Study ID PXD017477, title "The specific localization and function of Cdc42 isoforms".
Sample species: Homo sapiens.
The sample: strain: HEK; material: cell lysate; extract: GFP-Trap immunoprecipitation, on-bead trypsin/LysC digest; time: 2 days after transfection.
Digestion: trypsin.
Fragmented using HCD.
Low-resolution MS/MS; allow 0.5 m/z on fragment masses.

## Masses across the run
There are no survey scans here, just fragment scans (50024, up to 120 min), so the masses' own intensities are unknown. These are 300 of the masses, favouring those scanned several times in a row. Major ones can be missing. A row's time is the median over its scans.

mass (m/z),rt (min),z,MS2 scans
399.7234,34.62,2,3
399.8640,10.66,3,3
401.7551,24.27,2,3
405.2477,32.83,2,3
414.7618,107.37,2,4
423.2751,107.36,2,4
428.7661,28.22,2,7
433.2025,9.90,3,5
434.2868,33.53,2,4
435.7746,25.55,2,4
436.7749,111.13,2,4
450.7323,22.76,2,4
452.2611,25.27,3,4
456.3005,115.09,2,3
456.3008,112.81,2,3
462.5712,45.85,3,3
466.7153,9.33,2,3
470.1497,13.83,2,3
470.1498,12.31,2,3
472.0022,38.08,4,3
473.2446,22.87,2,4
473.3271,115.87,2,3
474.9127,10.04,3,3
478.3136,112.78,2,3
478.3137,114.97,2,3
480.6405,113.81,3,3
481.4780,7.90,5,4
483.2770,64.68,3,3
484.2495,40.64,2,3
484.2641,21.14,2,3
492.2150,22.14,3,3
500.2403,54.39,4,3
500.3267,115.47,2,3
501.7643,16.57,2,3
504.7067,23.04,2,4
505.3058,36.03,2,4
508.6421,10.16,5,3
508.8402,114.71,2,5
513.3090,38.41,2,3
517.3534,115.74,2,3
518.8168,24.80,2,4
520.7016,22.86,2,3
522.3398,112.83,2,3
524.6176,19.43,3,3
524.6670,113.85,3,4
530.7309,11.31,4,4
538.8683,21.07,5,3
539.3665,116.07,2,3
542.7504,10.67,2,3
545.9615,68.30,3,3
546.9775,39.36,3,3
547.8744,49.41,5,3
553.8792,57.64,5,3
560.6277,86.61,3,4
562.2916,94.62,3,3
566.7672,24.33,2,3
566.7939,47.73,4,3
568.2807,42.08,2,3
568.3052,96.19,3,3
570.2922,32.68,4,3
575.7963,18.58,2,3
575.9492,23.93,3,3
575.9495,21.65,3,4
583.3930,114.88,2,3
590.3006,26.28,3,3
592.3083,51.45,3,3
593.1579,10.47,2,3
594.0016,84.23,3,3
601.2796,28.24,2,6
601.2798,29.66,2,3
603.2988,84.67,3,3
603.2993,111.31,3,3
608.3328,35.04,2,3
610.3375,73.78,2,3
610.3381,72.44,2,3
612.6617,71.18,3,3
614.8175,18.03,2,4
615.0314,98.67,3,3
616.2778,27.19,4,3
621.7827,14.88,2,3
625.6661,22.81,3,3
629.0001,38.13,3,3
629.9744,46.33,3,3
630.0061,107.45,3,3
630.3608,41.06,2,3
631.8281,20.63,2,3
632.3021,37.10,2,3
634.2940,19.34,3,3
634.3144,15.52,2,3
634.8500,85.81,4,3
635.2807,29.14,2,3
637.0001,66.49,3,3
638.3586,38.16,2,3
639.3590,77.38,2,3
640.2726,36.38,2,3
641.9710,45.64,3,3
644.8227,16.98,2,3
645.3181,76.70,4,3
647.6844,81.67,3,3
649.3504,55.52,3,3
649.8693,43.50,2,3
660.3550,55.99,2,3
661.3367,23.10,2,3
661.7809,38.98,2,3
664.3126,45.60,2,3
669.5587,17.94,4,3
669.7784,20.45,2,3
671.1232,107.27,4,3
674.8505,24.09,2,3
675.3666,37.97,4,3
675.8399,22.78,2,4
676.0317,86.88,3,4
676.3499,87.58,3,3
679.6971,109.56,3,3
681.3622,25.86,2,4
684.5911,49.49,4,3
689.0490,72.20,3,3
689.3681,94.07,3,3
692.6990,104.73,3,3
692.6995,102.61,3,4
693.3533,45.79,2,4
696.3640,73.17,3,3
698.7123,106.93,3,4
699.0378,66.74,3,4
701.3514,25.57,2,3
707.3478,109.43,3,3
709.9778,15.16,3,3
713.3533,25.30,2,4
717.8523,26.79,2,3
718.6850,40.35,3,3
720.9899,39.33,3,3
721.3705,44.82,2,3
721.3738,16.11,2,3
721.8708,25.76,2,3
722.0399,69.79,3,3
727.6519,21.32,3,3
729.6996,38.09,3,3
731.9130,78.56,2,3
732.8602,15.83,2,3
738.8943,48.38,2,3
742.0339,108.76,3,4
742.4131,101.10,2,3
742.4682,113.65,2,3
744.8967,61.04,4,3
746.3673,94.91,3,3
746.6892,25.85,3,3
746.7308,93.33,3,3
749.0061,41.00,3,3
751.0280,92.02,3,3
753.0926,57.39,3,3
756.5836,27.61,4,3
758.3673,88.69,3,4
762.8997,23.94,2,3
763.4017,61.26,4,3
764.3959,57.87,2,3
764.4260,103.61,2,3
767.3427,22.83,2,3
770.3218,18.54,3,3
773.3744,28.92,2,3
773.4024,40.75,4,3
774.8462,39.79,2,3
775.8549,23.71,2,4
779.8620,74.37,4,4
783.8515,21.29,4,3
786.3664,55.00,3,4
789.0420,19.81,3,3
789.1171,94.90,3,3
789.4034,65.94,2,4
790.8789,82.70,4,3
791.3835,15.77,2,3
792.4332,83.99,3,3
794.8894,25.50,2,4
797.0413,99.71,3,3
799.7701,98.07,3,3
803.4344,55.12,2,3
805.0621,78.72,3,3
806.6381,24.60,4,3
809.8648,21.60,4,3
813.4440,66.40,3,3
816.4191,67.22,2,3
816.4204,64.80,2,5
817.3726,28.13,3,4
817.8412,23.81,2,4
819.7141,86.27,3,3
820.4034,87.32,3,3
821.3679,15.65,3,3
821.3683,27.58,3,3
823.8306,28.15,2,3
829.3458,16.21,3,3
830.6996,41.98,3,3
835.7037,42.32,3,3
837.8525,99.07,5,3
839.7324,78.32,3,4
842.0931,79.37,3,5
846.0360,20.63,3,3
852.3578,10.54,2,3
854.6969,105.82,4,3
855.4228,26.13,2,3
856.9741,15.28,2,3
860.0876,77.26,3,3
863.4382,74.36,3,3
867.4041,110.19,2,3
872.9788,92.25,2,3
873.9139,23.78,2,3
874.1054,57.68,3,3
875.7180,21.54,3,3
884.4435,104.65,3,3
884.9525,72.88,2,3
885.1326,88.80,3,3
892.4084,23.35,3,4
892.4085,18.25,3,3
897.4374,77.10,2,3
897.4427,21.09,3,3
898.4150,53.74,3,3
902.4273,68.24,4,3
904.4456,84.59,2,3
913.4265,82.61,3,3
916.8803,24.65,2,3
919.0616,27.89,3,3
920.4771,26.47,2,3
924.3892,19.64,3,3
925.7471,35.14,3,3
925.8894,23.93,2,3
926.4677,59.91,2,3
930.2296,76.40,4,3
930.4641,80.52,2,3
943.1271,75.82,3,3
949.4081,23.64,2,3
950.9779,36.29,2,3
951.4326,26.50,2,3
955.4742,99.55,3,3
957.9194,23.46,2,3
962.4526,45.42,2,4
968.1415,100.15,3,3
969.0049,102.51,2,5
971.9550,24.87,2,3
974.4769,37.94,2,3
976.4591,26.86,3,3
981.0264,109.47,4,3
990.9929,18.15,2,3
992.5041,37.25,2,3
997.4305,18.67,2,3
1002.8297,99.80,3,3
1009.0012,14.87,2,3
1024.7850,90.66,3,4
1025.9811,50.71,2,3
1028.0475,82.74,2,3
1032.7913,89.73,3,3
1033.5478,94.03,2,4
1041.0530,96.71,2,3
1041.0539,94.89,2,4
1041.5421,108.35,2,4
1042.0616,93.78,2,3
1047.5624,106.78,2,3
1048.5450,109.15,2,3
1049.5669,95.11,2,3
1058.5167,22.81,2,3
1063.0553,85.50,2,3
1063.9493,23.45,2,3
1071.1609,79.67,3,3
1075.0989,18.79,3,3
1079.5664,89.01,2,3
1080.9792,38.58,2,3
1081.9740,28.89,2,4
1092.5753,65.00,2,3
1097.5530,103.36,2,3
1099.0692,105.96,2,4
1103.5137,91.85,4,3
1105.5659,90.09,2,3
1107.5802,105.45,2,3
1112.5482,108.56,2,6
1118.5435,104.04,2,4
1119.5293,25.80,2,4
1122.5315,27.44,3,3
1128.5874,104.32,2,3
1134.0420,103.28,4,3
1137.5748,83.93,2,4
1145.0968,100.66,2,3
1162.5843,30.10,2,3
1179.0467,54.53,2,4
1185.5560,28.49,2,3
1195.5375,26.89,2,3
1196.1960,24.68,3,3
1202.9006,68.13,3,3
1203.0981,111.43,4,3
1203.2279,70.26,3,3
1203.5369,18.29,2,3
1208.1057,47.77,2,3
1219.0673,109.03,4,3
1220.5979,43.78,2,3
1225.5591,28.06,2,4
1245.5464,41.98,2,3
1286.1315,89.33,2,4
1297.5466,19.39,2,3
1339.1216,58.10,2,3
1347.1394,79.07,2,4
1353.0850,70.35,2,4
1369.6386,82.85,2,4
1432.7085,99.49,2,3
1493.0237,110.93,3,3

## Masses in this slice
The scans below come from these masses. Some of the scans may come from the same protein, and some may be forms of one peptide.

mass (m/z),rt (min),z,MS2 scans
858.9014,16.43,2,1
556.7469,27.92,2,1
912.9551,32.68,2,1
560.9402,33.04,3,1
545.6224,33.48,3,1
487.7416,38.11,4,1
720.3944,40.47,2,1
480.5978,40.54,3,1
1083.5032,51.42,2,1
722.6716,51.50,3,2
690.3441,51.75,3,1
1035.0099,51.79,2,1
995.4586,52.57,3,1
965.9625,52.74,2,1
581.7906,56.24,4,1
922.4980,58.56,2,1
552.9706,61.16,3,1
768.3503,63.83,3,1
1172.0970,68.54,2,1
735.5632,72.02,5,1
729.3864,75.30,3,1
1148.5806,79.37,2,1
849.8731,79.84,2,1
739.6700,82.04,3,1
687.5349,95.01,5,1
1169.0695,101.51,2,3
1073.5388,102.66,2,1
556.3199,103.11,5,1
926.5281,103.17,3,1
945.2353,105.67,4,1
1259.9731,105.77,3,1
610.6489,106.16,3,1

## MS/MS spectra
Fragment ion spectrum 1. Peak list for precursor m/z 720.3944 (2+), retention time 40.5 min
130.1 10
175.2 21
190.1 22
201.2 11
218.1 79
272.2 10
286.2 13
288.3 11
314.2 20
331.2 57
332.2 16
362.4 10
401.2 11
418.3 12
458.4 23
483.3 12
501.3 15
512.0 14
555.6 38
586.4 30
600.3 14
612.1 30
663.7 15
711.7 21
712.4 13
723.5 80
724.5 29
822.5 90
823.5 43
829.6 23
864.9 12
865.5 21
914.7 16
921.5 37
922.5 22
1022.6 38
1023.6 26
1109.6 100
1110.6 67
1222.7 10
Top hit: NCISTVVHQGLIR
Assignment confidence: probable
Protein: DNA-dependent protein kinase catalytic subunit (PRKDC, P78527)
Ion assignments:
m/z 175.2: y1+
m/z 190.1: a2+
m/z 201.2: b2-NH3+
m/z 218.1: b2+
m/z 288.3: y2+
m/z 314.2: b3-NH3+
m/z 331.2: b3+
m/z 362.4: y6++
m/z 401.2: b4-NH3+ or y3+
m/z 418.3: b4+
m/z 458.4: y4+
m/z 501.3: b5-H2O+
m/z 512.0: y9++
m/z 555.6: y10++
m/z 586.4: y5+
m/z 600.3: b6-H2O+
m/z 612.1: y11++
m/z 663.7: y12++
m/z 711.7: prec-H2O++
m/z 723.5: y6+
m/z 724.5: y6+ 13C
m/z 822.5: y7+
m/z 823.5: y7+ 13C
m/z 921.5: y8+
m/z 922.5: y8+ 13C
m/z 1022.6: y9+
m/z 1023.6: y9+ 13C
m/z 1109.6: y10+
m/z 1110.6: y10+ 13C
m/z 1222.7: y11+

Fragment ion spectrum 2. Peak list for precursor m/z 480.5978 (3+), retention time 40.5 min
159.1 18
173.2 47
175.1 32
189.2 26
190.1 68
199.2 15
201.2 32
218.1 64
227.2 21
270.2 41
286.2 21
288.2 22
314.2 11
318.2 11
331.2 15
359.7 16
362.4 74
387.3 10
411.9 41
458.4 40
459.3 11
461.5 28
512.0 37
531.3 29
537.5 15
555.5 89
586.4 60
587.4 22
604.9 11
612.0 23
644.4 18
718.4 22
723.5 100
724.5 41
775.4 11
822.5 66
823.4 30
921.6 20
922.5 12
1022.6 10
The same neutral mass as scan 1, at another charge and at about the same time. Recurring here: scan 1's y6+, y6++, y7+, y8+, y9+, y9++, y10++ and y11++.
Top hit: NCISTVVHQGLIR
Assignment confidence: probable
Protein: DNA-dependent protein kinase catalytic subunit (PRKDC, P78527)
Ion assignments:
m/z 175.1: y1+
m/z 190.1: a2+
m/z 201.2: y3++
m/z 218.1: b2+
m/z 270.2: y2-H2O+
m/z 288.2: y2+
m/z 314.2: b3-NH3+
m/z 331.2: b3+
m/z 362.4: y6++
m/z 411.9: y7++
m/z 458.4: y4+
m/z 459.3: y4+ 13C
m/z 461.5: y8++
m/z 512.0: y9++
m/z 555.5: y10++
m/z 586.4: y5+
m/z 587.4: y5+ 13C
m/z 612.0: y11++
m/z 723.5: y6+
m/z 724.5: y6+ 13C
m/z 822.5: y7+
m/z 823.4: y7+ 13C
m/z 921.6: y8+
m/z 922.5: y8+ 13C
m/z 1022.6: y9+

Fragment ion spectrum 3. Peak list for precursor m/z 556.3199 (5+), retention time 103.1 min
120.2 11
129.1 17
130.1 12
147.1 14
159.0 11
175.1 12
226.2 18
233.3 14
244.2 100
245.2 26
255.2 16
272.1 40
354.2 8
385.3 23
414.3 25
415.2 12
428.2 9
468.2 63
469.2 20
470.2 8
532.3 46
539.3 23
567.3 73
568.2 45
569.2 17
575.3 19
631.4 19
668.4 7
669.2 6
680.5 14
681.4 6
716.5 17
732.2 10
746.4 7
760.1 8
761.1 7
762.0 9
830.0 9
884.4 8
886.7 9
Top hit: RLSFAVPFREMKPVIFLDVFLPR
Assignment confidence: confident
Protein: DNA-dependent protein kinase catalytic subunit (PRKDC, P78527)
Ion assignments:
m/z 120.2: F immonium
m/z 129.1: a1+
m/z 175.1: y1+
m/z 255.2: y2-NH3+
m/z 272.1: y2+
m/z 385.3: y3+
m/z 532.3: y4+
m/z 575.3: b5+
m/z 631.4: y5+
m/z 716.5: b18+++
m/z 732.2: b12++
m/z 746.4: y6+
m/z 830.0: b14++
m/z 886.7: b15++

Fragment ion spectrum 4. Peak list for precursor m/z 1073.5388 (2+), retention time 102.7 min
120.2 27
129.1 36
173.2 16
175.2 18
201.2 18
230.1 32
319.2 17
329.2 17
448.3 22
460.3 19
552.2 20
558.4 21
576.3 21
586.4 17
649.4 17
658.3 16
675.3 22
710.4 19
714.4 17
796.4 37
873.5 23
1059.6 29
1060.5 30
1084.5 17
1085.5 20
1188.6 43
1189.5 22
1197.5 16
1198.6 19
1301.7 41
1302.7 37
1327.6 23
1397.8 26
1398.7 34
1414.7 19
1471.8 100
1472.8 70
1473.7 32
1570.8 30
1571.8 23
Top hit: GSCVTQVGLLESVYEMFRK
Assignment confidence: probable
Protein: DNA-dependent protein kinase catalytic subunit (PRKDC, P78527)
Ion assignments:
m/z 120.2: F immonium
m/z 129.1: y1-H2O+
m/z 230.1: b3-H2O+
m/z 319.2: a4+
m/z 329.2: b4-H2O+
m/z 448.3: b5+
m/z 558.4: b6-H2O+
m/z 576.3: b6+
m/z 658.3: b7-NH3+
m/z 675.3: b7+
m/z 710.4: y5+
m/z 714.4: b8-H2O+
m/z 873.5: y6+
m/z 1059.6: y8+
m/z 1188.6: y9+
m/z 1189.5: y9+ 13C
m/z 1301.7: y10+
m/z 1302.7: y10+ 13C
m/z 1397.8: y11-NH3+
m/z 1414.7: y11+
m/z 1471.8: y12+
m/z 1472.8: y12+ 13C
m/z 1570.8: y13+
m/z 1571.8: y13+ 13C

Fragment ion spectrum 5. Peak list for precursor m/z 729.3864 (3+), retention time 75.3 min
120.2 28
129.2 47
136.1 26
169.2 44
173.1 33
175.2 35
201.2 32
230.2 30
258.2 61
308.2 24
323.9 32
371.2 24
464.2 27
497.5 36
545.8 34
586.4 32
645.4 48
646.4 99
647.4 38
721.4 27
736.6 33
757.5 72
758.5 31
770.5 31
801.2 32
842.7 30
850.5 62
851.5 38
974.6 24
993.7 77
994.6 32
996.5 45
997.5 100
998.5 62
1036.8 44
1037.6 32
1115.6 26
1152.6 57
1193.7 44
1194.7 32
Top hit: AWLKEHVEPVFGFPQFVR
Assignment confidence: probable
Protein: Ribonuclease H2 subunit A (RNASEH2A, O75792)
Ion assignments:
m/z 120.2: F immonium
m/z 175.2: y1+
m/z 230.2: a2+
m/z 258.2: b2+
m/z 323.9: y5++
m/z 371.2: b3+
m/z 497.5: b8++
m/z 545.8: b9++
m/z 646.4: y5+
m/z 647.4: y5+ 13C
m/z 850.5: y7+
m/z 851.5: y7+ 13C
m/z 993.7: b8+
m/z 994.6: b8+ 13C
m/z 997.5: y8+
m/z 998.5: y8+ 13C
m/z 1193.7: y10+
m/z 1194.7: y10+ 13C

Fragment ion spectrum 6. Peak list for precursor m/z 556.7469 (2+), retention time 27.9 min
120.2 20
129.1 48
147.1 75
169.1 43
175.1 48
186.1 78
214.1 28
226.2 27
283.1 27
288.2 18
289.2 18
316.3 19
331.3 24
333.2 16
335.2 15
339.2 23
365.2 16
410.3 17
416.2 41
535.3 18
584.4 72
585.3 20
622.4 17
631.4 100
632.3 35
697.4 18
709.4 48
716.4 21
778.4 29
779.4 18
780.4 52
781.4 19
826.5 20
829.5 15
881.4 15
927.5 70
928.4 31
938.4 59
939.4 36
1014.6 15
Top hit: SSGCFPNMAAK
Assignment confidence: probable
Protein: Far upstream element-binding protein 3 (FUBP3, Q96I24)
Ion assignments:
m/z 120.2: F immonium
m/z 129.1: y1-H2O+
m/z 147.1: y1+ or a2+
m/z 175.1: b2+
m/z 214.1: b3-H2O+
m/z 289.2: y3+
m/z 316.3: y6++
m/z 335.2: b4+
m/z 631.4: y6+
m/z 632.3: y6+ 13C
m/z 778.4: y7+
m/z 779.4: y7+ 13C
m/z 881.4: y8+
m/z 938.4: y9+
m/z 939.4: y9+ 13C

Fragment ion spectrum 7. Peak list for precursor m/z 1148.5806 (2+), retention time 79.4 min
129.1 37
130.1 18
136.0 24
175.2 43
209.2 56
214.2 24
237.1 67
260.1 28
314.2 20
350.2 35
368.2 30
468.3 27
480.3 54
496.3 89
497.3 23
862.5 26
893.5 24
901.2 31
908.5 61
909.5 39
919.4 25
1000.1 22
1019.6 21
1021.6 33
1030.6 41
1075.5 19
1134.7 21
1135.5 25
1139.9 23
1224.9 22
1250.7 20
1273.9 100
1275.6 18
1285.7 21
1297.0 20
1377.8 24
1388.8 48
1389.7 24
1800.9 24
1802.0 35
Top hit: HVMQPYYKDILPCLDGYLK
Assignment confidence: probable
Protein: DNA-dependent protein kinase catalytic subunit (PRKDC, P78527)
Ion assignments:
m/z 129.1: y1-H2O+
m/z 136.0: Y immonium
m/z 209.2: a2+
m/z 237.1: b2+
m/z 260.1: y2+
m/z 350.2: b3-H2O+
m/z 368.2: b3+
m/z 468.3: a4+
m/z 480.3: y4+
m/z 496.3: b4+
m/z 497.3: b4+ 13C
m/z 901.2: y15++
m/z 908.5: y8+
m/z 909.5: y8+ 13C
m/z 919.4: b7+
m/z 1019.6: a8+
m/z 1021.6: y9+
m/z 1030.6: y17++ or b8-NH3+
m/z 1075.5: b18++
m/z 1134.7: y10+
m/z 1139.9: prec-H2O++
m/z 1275.6: b10+
m/z 1377.8: y12+
m/z 1388.8: b11+
m/z 1389.7: b11+ 13C
m/z 1800.9: y15+

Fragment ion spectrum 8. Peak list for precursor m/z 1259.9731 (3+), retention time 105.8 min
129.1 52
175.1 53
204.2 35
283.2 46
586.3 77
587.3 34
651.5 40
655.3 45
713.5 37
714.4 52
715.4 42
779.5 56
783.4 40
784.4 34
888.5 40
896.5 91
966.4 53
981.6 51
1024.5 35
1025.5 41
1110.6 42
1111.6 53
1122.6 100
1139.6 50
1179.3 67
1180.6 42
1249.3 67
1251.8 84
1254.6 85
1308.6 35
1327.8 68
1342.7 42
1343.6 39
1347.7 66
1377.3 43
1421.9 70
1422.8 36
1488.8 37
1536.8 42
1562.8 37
Top hit: FQEHLQLQNLGINPANIGFSTLTMESDKFICIR
Assignment confidence: probable
Protein: Clathrin heavy chain 1 (CLTC, Q00610)
Ion assignments:
m/z 175.1: y1+
m/z 651.5: y5+
m/z 655.3: b5+ or b11++
m/z 779.5: y6+
m/z 783.4: b6+
m/z 896.5: b7+
m/z 966.4: b17++
m/z 981.6: y8+
m/z 1024.5: b8+
m/z 1110.6: y9+
m/z 1111.6: b20++
m/z 1179.3: y21++
m/z 1251.8: b10+
m/z 1308.6: b11+
m/z 1342.7: y11+
m/z 1343.6: y11+ 13C
m/z 1421.9: b12+
m/z 1422.8: b12+ 13C
m/z 1562.8: y28++

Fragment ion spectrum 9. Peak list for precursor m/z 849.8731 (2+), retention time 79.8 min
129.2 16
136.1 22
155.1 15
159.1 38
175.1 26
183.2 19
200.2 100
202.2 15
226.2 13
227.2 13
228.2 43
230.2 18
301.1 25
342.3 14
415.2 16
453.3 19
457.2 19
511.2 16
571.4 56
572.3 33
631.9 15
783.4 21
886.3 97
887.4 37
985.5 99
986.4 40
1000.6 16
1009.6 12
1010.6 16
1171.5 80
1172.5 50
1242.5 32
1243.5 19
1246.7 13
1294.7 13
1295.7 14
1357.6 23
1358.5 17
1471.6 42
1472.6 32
Top hit: NINDAWVCTNDMFR
Assignment confidence: probable
Protein: Nuclear transport factor 2 (NUTF2, P61970)
Ion assignments:
m/z 159.1: W immonium
m/z 175.1: y1+
m/z 200.2: a2+
m/z 228.2: b2+
m/z 342.3: b3+
m/z 453.3: y3+
m/z 457.2: b4+
m/z 511.2: b5-NH3+
m/z 783.4: y6+
m/z 886.3: y7+
m/z 887.4: y7+ 13C
m/z 985.5: y8+
m/z 986.4: y8+ 13C
m/z 1171.5: y9+
m/z 1172.5: y9+ 13C
m/z 1242.5: y10+
m/z 1243.5: y10+ 13C
m/z 1246.7: b11+
m/z 1357.6: y11+
m/z 1358.5: y11+ 13C
m/z 1471.6: y12+
m/z 1472.6: y12+ 13C

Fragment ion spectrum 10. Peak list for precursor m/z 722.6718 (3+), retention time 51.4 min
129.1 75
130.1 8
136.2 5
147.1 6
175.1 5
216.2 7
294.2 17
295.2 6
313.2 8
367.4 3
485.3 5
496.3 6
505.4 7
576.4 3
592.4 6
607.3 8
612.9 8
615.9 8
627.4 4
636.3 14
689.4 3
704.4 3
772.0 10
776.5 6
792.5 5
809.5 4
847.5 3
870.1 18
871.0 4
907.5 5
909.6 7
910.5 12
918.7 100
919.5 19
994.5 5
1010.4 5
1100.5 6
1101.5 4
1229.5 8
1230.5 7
Top hit: DSKPPGNLKECSPWMSDFK
Assignment confidence: probable
Protein: DNA-dependent protein kinase catalytic subunit (PRKDC, P78527)
Ion assignments:
m/z 129.1: y1-H2O+
m/z 147.1: y1+
m/z 175.1: a2+
m/z 294.2: y2+
m/z 313.2: b3-H2O+
m/z 496.3: y4+
m/z 576.4: b11-H2O++
m/z 612.9: y16+++
m/z 627.4: y5+
m/z 792.5: b8-NH3+
m/z 809.5: b8+
m/z 870.1: y15++
m/z 910.5: y7+
m/z 918.7: y16++
m/z 1010.4: b18++
m/z 1100.5: y9+
m/z 1101.5: y9+ 13C
m/z 1229.5: y10+
m/z 1230.5: y10+ 13C

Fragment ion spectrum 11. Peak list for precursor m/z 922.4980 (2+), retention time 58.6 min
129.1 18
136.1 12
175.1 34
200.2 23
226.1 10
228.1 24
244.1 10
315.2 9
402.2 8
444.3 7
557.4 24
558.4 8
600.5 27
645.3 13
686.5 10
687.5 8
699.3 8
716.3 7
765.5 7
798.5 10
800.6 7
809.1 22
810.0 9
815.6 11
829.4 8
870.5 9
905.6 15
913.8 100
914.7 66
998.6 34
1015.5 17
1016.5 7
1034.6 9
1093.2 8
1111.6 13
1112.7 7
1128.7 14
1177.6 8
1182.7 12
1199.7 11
Top hit: NLSSNEAISLEEIRIR
Assignment confidence: confident
Protein: DNA-dependent protein kinase catalytic subunit (PRKDC, P78527)
Ion assignments:
m/z 175.1: y1+
m/z 200.2: a2+
m/z 228.1: b2+
m/z 315.2: b3+
m/z 402.2: b4+
m/z 444.3: y3+
m/z 557.4: y4+
m/z 558.4: y4+ 13C
m/z 600.5: y10++
m/z 645.3: b6+
m/z 686.5: y5+
m/z 699.3: b7-NH3+
m/z 716.3: b7+
m/z 765.5: y13++
m/z 798.5: y6-NH3+
m/z 809.1: y14++
m/z 815.6: y6+
m/z 829.4: b8+
m/z 913.8: prec-H2O++
m/z 998.6: y8-NH3+
m/z 1015.5: y8+
m/z 1016.5: y8+ 13C
m/z 1111.6: y9-NH3+
m/z 1112.7: y9-NH3+ 13C
m/z 1128.7: y9+
m/z 1182.7: y10-NH3+
m/z 1199.7: y10+

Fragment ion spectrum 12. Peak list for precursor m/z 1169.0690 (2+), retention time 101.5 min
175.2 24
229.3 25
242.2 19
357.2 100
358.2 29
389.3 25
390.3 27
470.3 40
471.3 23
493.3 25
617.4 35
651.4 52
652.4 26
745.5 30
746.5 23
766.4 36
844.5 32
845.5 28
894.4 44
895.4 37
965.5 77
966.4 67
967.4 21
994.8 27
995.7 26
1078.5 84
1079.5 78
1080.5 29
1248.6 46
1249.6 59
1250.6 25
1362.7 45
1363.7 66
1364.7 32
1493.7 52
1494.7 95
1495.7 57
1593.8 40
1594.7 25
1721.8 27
Top hit: VEQLFQVMNGILAQDSACSQR
Assignment confidence: probable
Protein: DNA-dependent protein kinase catalytic subunit (PRKDC, P78527)
Ion assignments:
m/z 175.2: y1+
m/z 229.3: b2+
m/z 357.2: b3+
m/z 358.2: b3+ 13C
m/z 390.3: y3+
m/z 470.3: b4+
m/z 493.3: y4+
m/z 617.4: b5+
m/z 651.4: y6+
m/z 652.4: y6+ 13C
m/z 745.5: b6+
m/z 766.4: y7+
m/z 844.5: b7+
m/z 894.4: y8+
m/z 965.5: y9+
m/z 1078.5: y10+
m/z 1248.6: y12+
m/z 1362.7: y13+
m/z 1493.7: y14+

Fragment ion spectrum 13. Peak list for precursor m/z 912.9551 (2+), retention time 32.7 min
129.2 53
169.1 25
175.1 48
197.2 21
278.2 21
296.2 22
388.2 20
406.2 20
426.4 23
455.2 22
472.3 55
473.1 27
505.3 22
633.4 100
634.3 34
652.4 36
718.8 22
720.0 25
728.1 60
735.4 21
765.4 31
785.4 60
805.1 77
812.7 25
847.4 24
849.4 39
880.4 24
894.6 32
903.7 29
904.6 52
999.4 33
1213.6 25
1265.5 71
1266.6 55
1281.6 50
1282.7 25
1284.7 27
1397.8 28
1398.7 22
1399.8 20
Top hit: DTPVQASSHHLFVQMK
Assignment confidence: confident
Protein: Dedicator of cytokinesis protein 4 (DOCK4, Q8N1I0)
Ion assignments:
m/z 129.2: y1-H2O+
m/z 278.2: y2+
m/z 296.2: b3-H2O+
m/z 388.2: y3-H2O+
m/z 406.2: y3+
m/z 505.3: y4+
m/z 652.4: y5+
m/z 765.4: y6+
m/z 805.1: y14++
m/z 1213.6: y10+
m/z 1284.7: y11+

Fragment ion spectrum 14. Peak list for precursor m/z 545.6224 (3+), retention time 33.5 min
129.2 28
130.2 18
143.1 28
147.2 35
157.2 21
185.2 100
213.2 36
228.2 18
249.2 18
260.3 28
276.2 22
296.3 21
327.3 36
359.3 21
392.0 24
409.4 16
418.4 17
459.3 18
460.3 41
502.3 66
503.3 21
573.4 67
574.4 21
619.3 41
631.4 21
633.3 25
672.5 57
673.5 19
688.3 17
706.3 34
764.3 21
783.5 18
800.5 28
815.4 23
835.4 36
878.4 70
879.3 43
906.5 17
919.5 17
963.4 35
Top hit: SRSQGCSEQVLTVLK
Assignment confidence: probable
Protein: DNA-dependent protein kinase catalytic subunit (PRKDC, P78527)
Ion assignments:
m/z 129.2: y1-H2O+
m/z 147.2: y1+
m/z 260.3: y2+
m/z 359.3: y3+
m/z 392.0: y7-H2O++
m/z 409.4: b8-H2O++
m/z 418.4: b8++
m/z 459.3: b4+
m/z 460.3: y4+
m/z 573.4: y5+
m/z 574.4: y5+ 13C
m/z 619.3: b6+
m/z 672.5: y6+
m/z 673.5: y6+ 13C
m/z 688.3: b13++ or b7-H2O+
m/z 706.3: b7+
m/z 783.5: y7-NH3+
m/z 800.5: y7+
m/z 835.4: b8+
m/z 963.4: b9+

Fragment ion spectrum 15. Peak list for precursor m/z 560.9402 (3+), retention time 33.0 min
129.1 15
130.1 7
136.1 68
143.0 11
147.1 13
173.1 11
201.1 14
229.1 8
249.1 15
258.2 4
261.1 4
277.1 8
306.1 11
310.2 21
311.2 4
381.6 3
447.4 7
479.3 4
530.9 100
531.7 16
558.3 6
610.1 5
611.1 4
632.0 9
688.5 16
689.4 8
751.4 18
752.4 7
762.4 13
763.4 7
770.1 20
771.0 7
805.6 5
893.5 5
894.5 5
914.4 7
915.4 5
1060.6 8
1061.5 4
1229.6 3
Top hit: AAYLSDPRAPPCEYK
Assignment confidence: probable
Protein: DNA-dependent protein kinase catalytic subunit (PRKDC, P78527)
Ion assignments:
m/z 129.1: y1-H2O+
m/z 136.1: Y immonium
m/z 143.0: b2+
m/z 147.1: y1+
m/z 306.1: b3+
m/z 310.2: y2+
m/z 530.9: y9++
m/z 632.0: y11++
m/z 688.5: y12++
m/z 770.1: y13++
m/z 805.6: y14++
m/z 1060.6: y9+
m/z 1061.5: y9+ 13C

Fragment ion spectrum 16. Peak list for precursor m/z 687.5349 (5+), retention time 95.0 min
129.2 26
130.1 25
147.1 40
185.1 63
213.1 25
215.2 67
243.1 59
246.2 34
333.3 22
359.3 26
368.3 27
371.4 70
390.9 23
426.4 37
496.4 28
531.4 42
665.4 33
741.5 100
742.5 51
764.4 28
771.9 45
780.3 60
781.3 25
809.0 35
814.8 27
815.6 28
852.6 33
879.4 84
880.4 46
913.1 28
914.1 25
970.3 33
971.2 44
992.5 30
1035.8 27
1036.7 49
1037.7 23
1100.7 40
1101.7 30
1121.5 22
Top hit: DPTVHDDVLELEMDELNRHECMAPLTALVK
Assignment confidence: probable
Protein: DNA-dependent protein kinase catalytic subunit (PRKDC, P78527)
Ion assignments:
m/z 129.2: y1-H2O+
m/z 147.1: y1+
m/z 185.1: a2+
m/z 213.1: b2+
m/z 246.2: y2+
m/z 333.3: b6++
m/z 359.3: y3+
m/z 371.4: y7++
m/z 390.9: b7++
m/z 531.4: y5+
m/z 665.4: b6+
m/z 741.5: y7+
m/z 742.5: y7+ 13C
m/z 771.9: y20+++
m/z 780.3: b7+
m/z 781.3: b7+ 13C
m/z 814.8: y21+++
m/z 852.6: y22+++
m/z 879.4: b8+
m/z 880.4: b8+ 13C
m/z 913.1: y16++
m/z 970.3: y17++
m/z 992.5: b9+
m/z 1035.8: y18++
m/z 1100.7: y19++
m/z 1121.5: b10+

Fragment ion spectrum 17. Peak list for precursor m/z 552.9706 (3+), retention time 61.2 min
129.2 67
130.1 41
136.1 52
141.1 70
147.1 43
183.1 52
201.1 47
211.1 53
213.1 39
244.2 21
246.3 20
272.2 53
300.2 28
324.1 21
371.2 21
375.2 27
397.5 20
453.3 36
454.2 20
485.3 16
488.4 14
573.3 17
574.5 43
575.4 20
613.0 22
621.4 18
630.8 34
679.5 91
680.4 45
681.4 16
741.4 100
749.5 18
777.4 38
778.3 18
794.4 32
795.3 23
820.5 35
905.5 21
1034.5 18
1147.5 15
Top hit: LWPLLEKDSSLEAR
Assignment confidence: confident
Protein: Serine/threonine-protein kinase 11-interacting protein (STK11IP, Q8N1F8)
Ion assignments:
m/z 246.3: y2+
m/z 272.2: a2+
m/z 300.2: b2+
m/z 375.2: y3+
m/z 397.5: b3+
m/z 453.3: y8++
m/z 488.4: y4+
m/z 574.5: y10++
m/z 630.8: y11++
m/z 679.5: y12++
m/z 777.4: y7+
m/z 778.3: y7+ 13C
m/z 905.5: y8+
m/z 1034.5: y9+
m/z 1147.5: y10+

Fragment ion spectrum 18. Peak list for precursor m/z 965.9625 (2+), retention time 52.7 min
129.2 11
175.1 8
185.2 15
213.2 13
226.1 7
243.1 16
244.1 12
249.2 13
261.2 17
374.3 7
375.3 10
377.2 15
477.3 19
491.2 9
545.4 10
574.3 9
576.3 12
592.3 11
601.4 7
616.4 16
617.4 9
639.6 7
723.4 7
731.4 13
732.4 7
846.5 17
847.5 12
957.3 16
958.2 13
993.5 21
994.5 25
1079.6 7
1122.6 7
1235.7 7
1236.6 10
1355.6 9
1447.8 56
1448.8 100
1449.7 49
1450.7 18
Top hit: [-17.0265]-QHQNTMEDKFIVCLNK
Assignment confidence: probable
Protein: DNA-dependent protein kinase catalytic subunit (PRKDC, P78527)
Ion assignments:
m/z 129.2: y1-H2O+
m/z 243.1: y2-H2O+
m/z 249.2: b2+
m/z 261.2: y2+
m/z 374.3: y3+
m/z 377.2: b3+
m/z 477.3: y4+
m/z 491.2: b4+
m/z 574.3: b5-H2O+
m/z 576.3: y5+
m/z 592.3: b5+
m/z 723.4: b6+
m/z 957.3: prec-H2O++
m/z 1079.6: y9+
m/z 1355.6: b11+

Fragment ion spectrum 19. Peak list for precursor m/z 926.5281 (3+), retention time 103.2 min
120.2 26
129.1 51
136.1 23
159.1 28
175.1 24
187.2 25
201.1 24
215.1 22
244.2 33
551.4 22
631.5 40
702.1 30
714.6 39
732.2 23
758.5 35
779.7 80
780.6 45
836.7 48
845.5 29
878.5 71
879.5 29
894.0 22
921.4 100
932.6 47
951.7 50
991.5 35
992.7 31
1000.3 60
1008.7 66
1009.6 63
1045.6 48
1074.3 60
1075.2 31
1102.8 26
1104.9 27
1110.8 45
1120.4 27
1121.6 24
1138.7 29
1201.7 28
The same neutral mass as scan 3, in a different charge state and at about the same time. Recurring here: scan 3's b12++, y1+ and y5+.
Top hit: RLSFAVPFREMKPVIFLDVFLPR
Assignment confidence: probable
Protein: DNA-dependent protein kinase catalytic subunit (PRKDC, P78527)
Ion assignments:
m/z 120.2: F immonium
m/z 129.1: a1+
m/z 136.1: b2++
m/z 175.1: y1+
m/z 631.5: y5+
m/z 702.1: y17+++
m/z 732.2: b12++
m/z 1074.3: b18++
m/z 1201.7: y10-NH3+

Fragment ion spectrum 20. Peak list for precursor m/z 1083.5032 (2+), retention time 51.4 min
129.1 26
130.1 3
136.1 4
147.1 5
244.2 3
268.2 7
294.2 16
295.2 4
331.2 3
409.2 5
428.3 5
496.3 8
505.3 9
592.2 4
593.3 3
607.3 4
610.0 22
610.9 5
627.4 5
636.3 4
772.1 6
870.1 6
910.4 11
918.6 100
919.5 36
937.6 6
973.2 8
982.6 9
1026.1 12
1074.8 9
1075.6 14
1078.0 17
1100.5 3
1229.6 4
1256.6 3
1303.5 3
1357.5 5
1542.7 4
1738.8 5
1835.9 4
Same neutral mass as scan 10, in a different charge state and at about the same time. Shared peaks include that scan's y2+, y4+, y5+, y7+, y9+, y10+, y15++ and y16++.
Top hit: DSKPPGNLKECSPWMSDFK
Assignment confidence: probable
Protein: DNA-dependent protein kinase catalytic subunit (PRKDC, P78527)
Ion assignments:
m/z 129.1: y1-H2O+
m/z 147.1: y1+
m/z 294.2: y2+
m/z 331.2: b3+
m/z 409.2: y3+
m/z 428.3: b4+
m/z 496.3: y4+
m/z 627.4: y5+
m/z 870.1: y15++
m/z 910.4: y7+
m/z 918.6: y16++
m/z 937.6: b9+
m/z 982.6: y17++
m/z 1026.1: y18++
m/z 1074.8: prec-H2O++
m/z 1100.5: y9+
m/z 1229.6: y10+
m/z 1256.6: b12+
m/z 1357.5: y11+
m/z 1738.8: y15+
m/z 1835.9: y16+

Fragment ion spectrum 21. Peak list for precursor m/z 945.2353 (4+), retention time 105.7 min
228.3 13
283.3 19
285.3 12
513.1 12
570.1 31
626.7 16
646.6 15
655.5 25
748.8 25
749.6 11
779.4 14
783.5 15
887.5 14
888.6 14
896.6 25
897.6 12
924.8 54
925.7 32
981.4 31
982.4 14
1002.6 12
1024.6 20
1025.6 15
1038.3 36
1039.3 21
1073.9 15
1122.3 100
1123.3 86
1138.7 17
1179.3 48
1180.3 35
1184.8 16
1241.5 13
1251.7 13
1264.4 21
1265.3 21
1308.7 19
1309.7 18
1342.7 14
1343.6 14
Same neutral mass as scan 8, at another charge and at about the same time. The peaks in common include that scan's b6+, b7+, b8+, b10+, b11+, y11+ and y21++.
Top hit: FQEHLQLQNLGINPANIGFSTLTMESDKFICIR
Assignment confidence: probable
Protein: Clathrin heavy chain 1 (CLTC, Q00610)
Ion assignments:
m/z 513.1: b8++
m/z 570.1: b9++
m/z 626.7: b10++
m/z 655.5: b5+
m/z 748.8: y20+++
m/z 779.4: y6+ or y13++
m/z 783.5: b6+
m/z 896.6: b7+
m/z 897.6: b7+ 13C
m/z 924.8: y16++
m/z 981.4: y17++ or y8+
m/z 1024.6: b8+
m/z 1025.6: b8+ 13C
m/z 1038.3: y18++
m/z 1073.9: y19++
m/z 1122.3: y20++
m/z 1138.7: b9+
m/z 1179.3: y21++
m/z 1241.5: y10+
m/z 1251.7: b10+
m/z 1264.4: y23++
m/z 1308.7: b11+
m/z 1309.7: b11+ 13C
m/z 1342.7: y11+
m/z 1343.6: y11+ 13C

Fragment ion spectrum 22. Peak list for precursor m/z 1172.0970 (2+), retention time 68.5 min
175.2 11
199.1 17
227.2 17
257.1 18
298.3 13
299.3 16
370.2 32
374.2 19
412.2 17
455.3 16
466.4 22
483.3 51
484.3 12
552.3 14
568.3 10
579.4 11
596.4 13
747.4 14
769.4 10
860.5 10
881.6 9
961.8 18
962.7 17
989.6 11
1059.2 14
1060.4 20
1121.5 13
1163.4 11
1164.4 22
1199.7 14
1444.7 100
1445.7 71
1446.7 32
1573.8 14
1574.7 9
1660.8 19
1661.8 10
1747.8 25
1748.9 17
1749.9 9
Top hit: IIANALSSEPACLAEIEEDKAR
Assignment confidence: probable
Protein: DNA-dependent protein kinase catalytic subunit (PRKDC, P78527)
Ion assignments:
m/z 175.2: y1+
m/z 199.1: a2+
m/z 227.2: b2+
m/z 298.3: b3+
m/z 374.2: y3+
m/z 412.2: b4+
m/z 455.3: a5+
m/z 466.4: b5-NH3+
m/z 483.3: b5+
m/z 484.3: b5+ 13C
m/z 568.3: a6+
m/z 579.4: b6-NH3+
m/z 596.4: b6+
m/z 747.4: y6+
m/z 860.5: y7+
m/z 881.6: b9-H2O+
m/z 989.6: y8+
m/z 1059.2: y20++
m/z 1060.4: y9+
m/z 1163.4: prec-H2O++
m/z 1444.7: y13+
m/z 1445.7: y13+ 13C
m/z 1573.8: y14+
m/z 1574.7: y14+ 13C
m/z 1660.8: y15+
m/z 1661.8: y15+ 13C
m/z 1747.8: y16+
m/z 1748.9: y16+ 13C

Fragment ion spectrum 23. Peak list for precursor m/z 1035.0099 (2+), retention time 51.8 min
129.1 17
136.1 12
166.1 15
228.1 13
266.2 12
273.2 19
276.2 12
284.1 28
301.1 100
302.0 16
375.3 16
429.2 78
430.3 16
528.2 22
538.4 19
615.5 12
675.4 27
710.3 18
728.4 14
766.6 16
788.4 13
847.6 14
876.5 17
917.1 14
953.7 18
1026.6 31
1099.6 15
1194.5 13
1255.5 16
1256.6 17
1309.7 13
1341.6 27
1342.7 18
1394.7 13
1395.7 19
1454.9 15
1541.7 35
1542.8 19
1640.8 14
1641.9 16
Top hit: YHQVSLFYNELHYVEK
Assignment confidence: confident
Protein: Formin-like protein 2 (FMNL2, Q96PY5)
Ion assignments:
m/z 129.1: y1-H2O+
m/z 273.2: a2+
m/z 276.2: y2+
m/z 284.1: b2-NH3+
m/z 301.1: b2+
m/z 375.3: y3+
m/z 429.2: b3+
m/z 430.3: b3+ 13C
m/z 528.2: b4+
m/z 538.4: y4+
m/z 675.4: y5+
m/z 710.3: b6-H2O+
m/z 728.4: b6+
m/z 766.6: b12++
m/z 788.4: y6+
m/z 953.7: y15++
m/z 1194.5: y9+
m/z 1341.6: y10+
m/z 1342.7: y10+ 13C
m/z 1394.7: b11+
m/z 1454.9: y11+
m/z 1541.7: y12+
m/z 1542.8: y12+ 13C
m/z 1640.8: y13+
m/z 1641.9: y13+ 13C

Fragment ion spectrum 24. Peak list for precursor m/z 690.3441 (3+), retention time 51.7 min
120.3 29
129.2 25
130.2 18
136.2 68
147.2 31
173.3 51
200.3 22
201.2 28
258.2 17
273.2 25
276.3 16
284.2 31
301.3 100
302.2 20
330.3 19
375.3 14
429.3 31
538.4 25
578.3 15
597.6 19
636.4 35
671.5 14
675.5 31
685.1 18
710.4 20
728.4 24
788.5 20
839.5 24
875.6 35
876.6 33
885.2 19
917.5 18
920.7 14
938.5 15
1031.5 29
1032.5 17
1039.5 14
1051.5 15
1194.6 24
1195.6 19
Same neutral mass as scan 23, in a different charge state and at about the same time. The peaks in common include that scan's b3+, b6+, y2+, y3+, y4+, y5+, y6+ and y9+.
Top hit: YHQVSLFYNELHYVEK
Assignment confidence: confident
Protein: Formin-like protein 2 (FMNL2, Q96PY5)
Ion assignments:
m/z 120.3: F immonium
m/z 129.2: y1-H2O+
m/z 136.2: Y immonium
m/z 147.2: y1+
m/z 258.2: y2-H2O+
m/z 273.2: a2+
m/z 276.3: y2+
m/z 301.3: b2+
m/z 375.3: y3+
m/z 429.3: b3+
m/z 538.4: y4+
m/z 636.4: y15+++
m/z 671.5: y10++
m/z 675.5: y5+
m/z 710.4: b6-H2O+
m/z 728.4: b6+
m/z 788.5: y6+
m/z 875.6: b7+
m/z 885.2: y14++
m/z 917.5: y7+
m/z 1031.5: y8+
m/z 1032.5: y8+ 13C
m/z 1194.6: y9+
m/z 1195.6: y9+ 13C

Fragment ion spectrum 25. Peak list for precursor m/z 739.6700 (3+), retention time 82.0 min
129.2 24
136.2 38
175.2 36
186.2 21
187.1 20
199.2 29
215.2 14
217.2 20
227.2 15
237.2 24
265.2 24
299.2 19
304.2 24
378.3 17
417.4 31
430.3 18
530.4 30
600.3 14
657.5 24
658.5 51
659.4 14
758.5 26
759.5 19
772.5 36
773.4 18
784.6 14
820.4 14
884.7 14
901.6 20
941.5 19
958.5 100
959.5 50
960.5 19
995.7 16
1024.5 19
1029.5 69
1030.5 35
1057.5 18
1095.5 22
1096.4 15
Top hit: LCYDAFTENMAGENQLLER
Assignment confidence: probable
Protein: DNA-dependent protein kinase catalytic subunit (PRKDC, P78527)
Ion assignments:
m/z 136.2: Y immonium
m/z 175.2: y1+
m/z 199.2: b2-H2O+
m/z 217.2: b2+
m/z 304.2: y2+
m/z 417.4: y3+
m/z 530.4: y4+
m/z 658.5: y5+
m/z 659.4: y5+ 13C
m/z 772.5: y6+
m/z 773.4: y6+ 13C
m/z 901.6: y7+
m/z 941.5: y8-NH3+
m/z 958.5: y8+
m/z 959.5: y8+ 13C
m/z 1029.5: y9+
m/z 1030.5: y9+ 13C
m/z 1057.5: b9+

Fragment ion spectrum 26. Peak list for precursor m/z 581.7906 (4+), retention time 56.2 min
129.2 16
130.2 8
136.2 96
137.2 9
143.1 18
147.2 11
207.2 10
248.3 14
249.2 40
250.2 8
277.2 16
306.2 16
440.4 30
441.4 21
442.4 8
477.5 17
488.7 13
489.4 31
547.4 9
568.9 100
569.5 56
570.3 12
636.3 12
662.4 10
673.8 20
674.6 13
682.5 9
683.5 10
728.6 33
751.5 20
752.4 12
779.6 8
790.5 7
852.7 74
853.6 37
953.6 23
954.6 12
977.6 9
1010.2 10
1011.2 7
Compared with scan 15, this peptide measures about 643.33 Da heavier. Shared peaks include that scan's b2+, b3+ and y1+. Shifted by that mass, divided by the ion's charge: scan 15's y2+ to 953.6 (y7+ here), y9++ to 852.7 (y14++ here), y12++ to 1010.2 (y17++ here).
Top hit: AAYLSDPRAPPCEYKDWLTK
Assignment confidence: probable
Protein: DNA-dependent protein kinase catalytic subunit (PRKDC, P78527)
Ion assignments:
m/z 129.2: y1-H2O+
m/z 136.2: Y immonium
m/z 143.1: b2+
m/z 147.2: y1+
m/z 248.3: y2+
m/z 306.2: b3+
m/z 477.5: y7++
m/z 547.4: y4+
m/z 568.9: y14+++
m/z 636.3: y16+++
m/z 662.4: y5+
m/z 673.8: y17+++
m/z 790.5: y6+
m/z 852.7: y14++
m/z 953.6: y7+
m/z 954.6: y7+ 13C
m/z 1010.2: y17++

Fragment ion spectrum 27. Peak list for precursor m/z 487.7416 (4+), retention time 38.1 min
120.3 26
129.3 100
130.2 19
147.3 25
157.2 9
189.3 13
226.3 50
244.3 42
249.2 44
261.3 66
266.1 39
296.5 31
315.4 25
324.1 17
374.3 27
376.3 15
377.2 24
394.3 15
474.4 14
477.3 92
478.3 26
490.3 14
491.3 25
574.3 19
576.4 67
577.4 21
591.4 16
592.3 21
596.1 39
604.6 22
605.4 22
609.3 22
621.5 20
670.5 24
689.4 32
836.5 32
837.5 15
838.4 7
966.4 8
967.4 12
Relative to scan 18, this peptide measures about 17.03 Da heavier. The peaks in common include that scan's y2+, y3+, y4+ and y5+. Moved by the same mass: scan 18's b2+ to 266.1, b3+ to 394.3, b5+ to 609.3.
Top hit: QHQNTMEDKFIVCLNK
Assignment confidence: probable
Protein: DNA-dependent protein kinase catalytic subunit (PRKDC, P78527)
Ion assignments:
m/z 129.3: y1-H2O+
m/z 261.3: y2+
m/z 266.1: b2+
m/z 374.3: y3+
m/z 376.3: b3-H2O+
m/z 377.2: b3-NH3+
m/z 394.3: b3+
m/z 477.3: y4+
m/z 478.3: y4+ 13C
m/z 490.3: b4-H2O+
m/z 491.3: b4-NH3+ or b12+++
m/z 576.4: y5+
m/z 577.4: y5+ 13C
m/z 591.4: b5-H2O+
m/z 592.3: b5-NH3+
m/z 609.3: b5+
m/z 621.5: b10-H2O++
m/z 670.5: y11++
m/z 689.4: y6+
m/z 836.5: y7+
m/z 837.5: y7+ 13C
m/z 966.4: b8-H2O+
m/z 967.4: b8-NH3+

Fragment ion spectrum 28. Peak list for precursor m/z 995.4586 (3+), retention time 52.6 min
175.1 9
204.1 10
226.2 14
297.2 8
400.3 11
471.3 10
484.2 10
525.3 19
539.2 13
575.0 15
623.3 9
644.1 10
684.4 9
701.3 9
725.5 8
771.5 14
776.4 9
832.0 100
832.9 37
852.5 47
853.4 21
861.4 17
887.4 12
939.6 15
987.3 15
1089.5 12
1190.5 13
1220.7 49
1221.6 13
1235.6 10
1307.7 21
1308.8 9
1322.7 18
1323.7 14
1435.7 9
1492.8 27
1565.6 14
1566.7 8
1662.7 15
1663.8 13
Top hit: KQSHAASAAPQASSPPDYTMAWAEYYR
Assignment confidence: confident
Protein: Far upstream element-binding protein 3 (FUBP3, Q96I24)
Ion assignments:
m/z 175.1: y1+
m/z 484.2: y3-NH3+
m/z 575.0: b12++
m/z 623.3: b6+
m/z 684.4: y5-NH3+
m/z 701.3: y5+
m/z 832.0: y13++
m/z 852.5: b9+
m/z 853.4: b9+ 13C
m/z 887.4: y6+
m/z 939.6: b19-H2O++
m/z 1089.5: y8+
m/z 1190.5: y9+
m/z 1235.6: b13+
m/z 1322.7: b14+
m/z 1323.7: b14+ 13C
m/z 1565.6: y12+
m/z 1566.7: y12+ 13C
m/z 1662.7: y13+
m/z 1663.8: y13+ 13C

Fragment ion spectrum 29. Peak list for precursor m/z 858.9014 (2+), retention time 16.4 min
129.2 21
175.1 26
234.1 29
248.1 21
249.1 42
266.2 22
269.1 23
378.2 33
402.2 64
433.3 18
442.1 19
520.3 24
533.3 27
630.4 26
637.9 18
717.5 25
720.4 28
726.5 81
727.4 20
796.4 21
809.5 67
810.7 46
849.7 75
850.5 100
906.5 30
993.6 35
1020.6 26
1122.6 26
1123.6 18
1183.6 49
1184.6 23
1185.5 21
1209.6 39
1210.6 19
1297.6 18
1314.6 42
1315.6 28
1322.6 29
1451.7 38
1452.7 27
Top hit: QHELSESCSASALQAR
Assignment confidence: probable
Protein: Vacuolar protein sorting-associated protein 37A (VPS37A, Q8NEZ2)
Ion assignments:
m/z 175.1: y1+
m/z 248.1: b2-H2O+
m/z 249.1: b2-NH3+
m/z 266.2: b2+
m/z 378.2: b3-NH3+
m/z 402.2: y8++
m/z 717.5: y14-H2O++
m/z 726.5: y14++
m/z 849.7: prec-H2O++
m/z 906.5: y9+
m/z 993.6: y10+
m/z 1122.6: y11+
m/z 1123.6: y11+ 13C
m/z 1209.6: y12+
m/z 1210.6: y12+ 13C
m/z 1322.6: y13+
m/z 1451.7: y14+
m/z 1452.7: y14+ 13C

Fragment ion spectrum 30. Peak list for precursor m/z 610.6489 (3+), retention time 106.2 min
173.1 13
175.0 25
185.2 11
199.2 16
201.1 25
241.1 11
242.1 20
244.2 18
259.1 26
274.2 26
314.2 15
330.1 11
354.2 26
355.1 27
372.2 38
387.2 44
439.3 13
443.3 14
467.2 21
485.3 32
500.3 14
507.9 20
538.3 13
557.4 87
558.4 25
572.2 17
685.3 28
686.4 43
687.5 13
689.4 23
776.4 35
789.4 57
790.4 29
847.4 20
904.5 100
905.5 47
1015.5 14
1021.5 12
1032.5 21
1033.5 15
Top hit: EELIAELQDCEGLIVR
Assignment confidence: probable
Protein: D-3-phosphoglycerate dehydrogenase (PHGDH, O43175)
Ion assignments:
m/z 175.0: y1+
m/z 241.1: b2-H2O+
m/z 259.1: b2+
m/z 274.2: y2+
m/z 354.2: b3-H2O+
m/z 372.2: b3+
m/z 387.2: y3+
m/z 467.2: b4-H2O+
m/z 485.3: b4+
m/z 500.3: y4+
m/z 507.9: y9-H2O++
m/z 538.3: b5-H2O+
m/z 557.4: y5+
m/z 558.4: y5+ 13C
m/z 685.3: b6+
m/z 686.4: y6+
m/z 687.5: y6+ 13C
m/z 789.4: y7+
m/z 790.4: y7+ 13C
m/z 904.5: y8+
m/z 905.5: y8+ 13C
m/z 1015.5: y9-NH3+
m/z 1032.5: y9+
m/z 1033.5: y9+ 13C

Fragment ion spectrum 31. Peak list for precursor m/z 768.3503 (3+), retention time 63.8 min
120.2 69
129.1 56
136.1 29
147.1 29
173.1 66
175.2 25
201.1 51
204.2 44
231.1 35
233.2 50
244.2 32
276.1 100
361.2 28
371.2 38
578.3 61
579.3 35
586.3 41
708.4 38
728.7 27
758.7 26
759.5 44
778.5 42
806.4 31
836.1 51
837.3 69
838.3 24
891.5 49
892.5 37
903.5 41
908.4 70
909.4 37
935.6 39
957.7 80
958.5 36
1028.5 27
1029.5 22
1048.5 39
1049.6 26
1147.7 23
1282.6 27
Top hit: VAAHEAEEESDNIAEDFLEGK
Assignment confidence: probable
Protein: Vacuolar protein sorting-associated protein 37A (VPS37A, Q8NEZ2)
Ion assignments:
m/z 120.2: F immonium
m/z 129.1: y1-H2O+
m/z 147.1: y1+
m/z 204.2: y2+
m/z 361.2: b4-H2O+
m/z 708.4: y6+ or b7+
m/z 837.3: y7+ or b8+
m/z 908.4: y8+
m/z 909.4: y8+ 13C
m/z 1282.6: b12+

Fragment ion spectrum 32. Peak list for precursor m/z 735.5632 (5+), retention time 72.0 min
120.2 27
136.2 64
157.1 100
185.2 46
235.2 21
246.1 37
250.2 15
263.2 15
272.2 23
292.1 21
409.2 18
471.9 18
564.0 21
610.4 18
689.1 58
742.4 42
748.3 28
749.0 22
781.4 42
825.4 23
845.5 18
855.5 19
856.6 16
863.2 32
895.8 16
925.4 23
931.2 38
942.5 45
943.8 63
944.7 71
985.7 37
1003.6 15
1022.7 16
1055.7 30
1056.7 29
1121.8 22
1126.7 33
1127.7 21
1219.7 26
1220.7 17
Top hit: AIMNYQYGFNMVMSHPHAVNEIALSLNNKNPR
Assignment confidence: probable
Protein: Formin-like protein 2 (FMNL2, Q96PY5)
Ion assignments:
m/z 120.2: F immonium
m/z 136.2: Y immonium
m/z 157.1: a2+ or y1-H2O+
m/z 185.2: b2+
m/z 272.2: y2+
m/z 471.9: y8++
m/z 564.0: y10++
m/z 610.4: y5-H2O+
m/z 742.4: y6+
m/z 748.3: y20+++
m/z 781.4: y21+++
m/z 855.5: y7+
m/z 863.2: y23+++
m/z 895.8: y16++
m/z 931.2: y25+++
m/z 942.5: y8+
m/z 943.8: y17++
m/z 1003.6: y18-H2O++
m/z 1055.7: y9+
m/z 1121.8: y20++
m/z 1126.7: y10+
m/z 1127.7: y10+ 13C

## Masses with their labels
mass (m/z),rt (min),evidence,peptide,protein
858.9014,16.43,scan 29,QHELSESCSASALQAR,VPS37A
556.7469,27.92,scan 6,SSGCFPNMAAK,FUBP3
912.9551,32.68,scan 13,DTPVQASSHHLFVQMK,DOCK4
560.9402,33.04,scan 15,AAYLSDPRAPPCEYK,PRKDC
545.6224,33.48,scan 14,SRSQGCSEQVLTVLK,PRKDC
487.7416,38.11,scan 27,QHQNTMEDKFIVCLNK,PRKDC
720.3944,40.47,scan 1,NCISTVVHQGLIR,PRKDC
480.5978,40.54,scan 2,NCISTVVHQGLIR,PRKDC
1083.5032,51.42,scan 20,DSKPPGNLKECSPWMSDFK,PRKDC
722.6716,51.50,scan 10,DSKPPGNLKECSPWMSDFK,PRKDC
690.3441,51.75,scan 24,YHQVSLFYNELHYVEK,FMNL2
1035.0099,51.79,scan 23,YHQVSLFYNELHYVEK,FMNL2
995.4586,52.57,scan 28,KQSHAASAAPQASSPPDYTMAWAEYYR,FUBP3
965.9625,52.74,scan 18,[-17.0265]-QHQNTMEDKFIVCLNK,PRKDC
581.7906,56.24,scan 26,AAYLSDPRAPPCEYKDWLTK,PRKDC
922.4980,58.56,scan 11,NLSSNEAISLEEIRIR,PRKDC
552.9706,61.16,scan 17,LWPLLEKDSSLEAR,STK11IP
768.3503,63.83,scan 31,VAAHEAEEESDNIAEDFLEGK,VPS37A
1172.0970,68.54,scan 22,IIANALSSEPACLAEIEEDKAR,PRKDC
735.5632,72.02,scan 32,AIMNYQYGFNMVMSHPHAVNEIALSLNNKNPR,FMNL2
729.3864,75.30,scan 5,AWLKEHVEPVFGFPQFVR,RNASEH2A
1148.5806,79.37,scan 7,HVMQPYYKDILPCLDGYLK,PRKDC
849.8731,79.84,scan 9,NINDAWVCTNDMFR,NUTF2
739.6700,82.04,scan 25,LCYDAFTENMAGENQLLER,PRKDC
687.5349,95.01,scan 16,DPTVHDDVLELEMDELNRHECMAPLTALVK,PRKDC
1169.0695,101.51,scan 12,VEQLFQVMNGILAQDSACSQR,PRKDC
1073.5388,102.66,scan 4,GSCVTQVGLLESVYEMFRK,PRKDC
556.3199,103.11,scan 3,RLSFAVPFREMKPVIFLDVFLPR,PRKDC
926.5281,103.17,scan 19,RLSFAVPFREMKPVIFLDVFLPR,PRKDC
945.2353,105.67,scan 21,FQEHLQLQNLGINPANIGFSTLTMESDKFICIR,CLTC
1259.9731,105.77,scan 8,FQEHLQLQNLGINPANIGFSTLTMESDKFICIR,CLTC
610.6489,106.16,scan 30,EELIAELQDCEGLIVR,PHGDH

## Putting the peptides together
- Scans 1, 2, 3, 4, 7, 10, 11, 12, 14, 15, 16, 18, 19, 20, 22, 25, 26 and 27: 14 peptides of DNA-dependent protein kinase catalytic subunit (PRKDC, P78527). These scans cover residues 477-489, 783-801, 839-854, 891-913, 1789-1807, 1918-1936, 2073-2102, 2351-2366, 3288-3302, 3336-3357, 3673-3691, 3764-3784 and 3826-3845 of its 4128 residues.
- Scans 6 and 28: 2 peptides of Far upstream element-binding protein 3 (FUBP3, Q96I24). These scans cover residues 457-467 and 526-552 of its 572 residues.
- Scans 23, 24 and 32: 2 peptides of Formin-like protein 2 (FMNL2, Q96PY5). These scans cover residues 230-261 and 875-890 of its 1086 residues.
- Scans 29 and 31: 2 peptides of Vacuolar protein sorting-associated protein 37A (VPS37A, Q8NEZ2). These scans cover residues 318-333 and 336-356 of its 397 residues.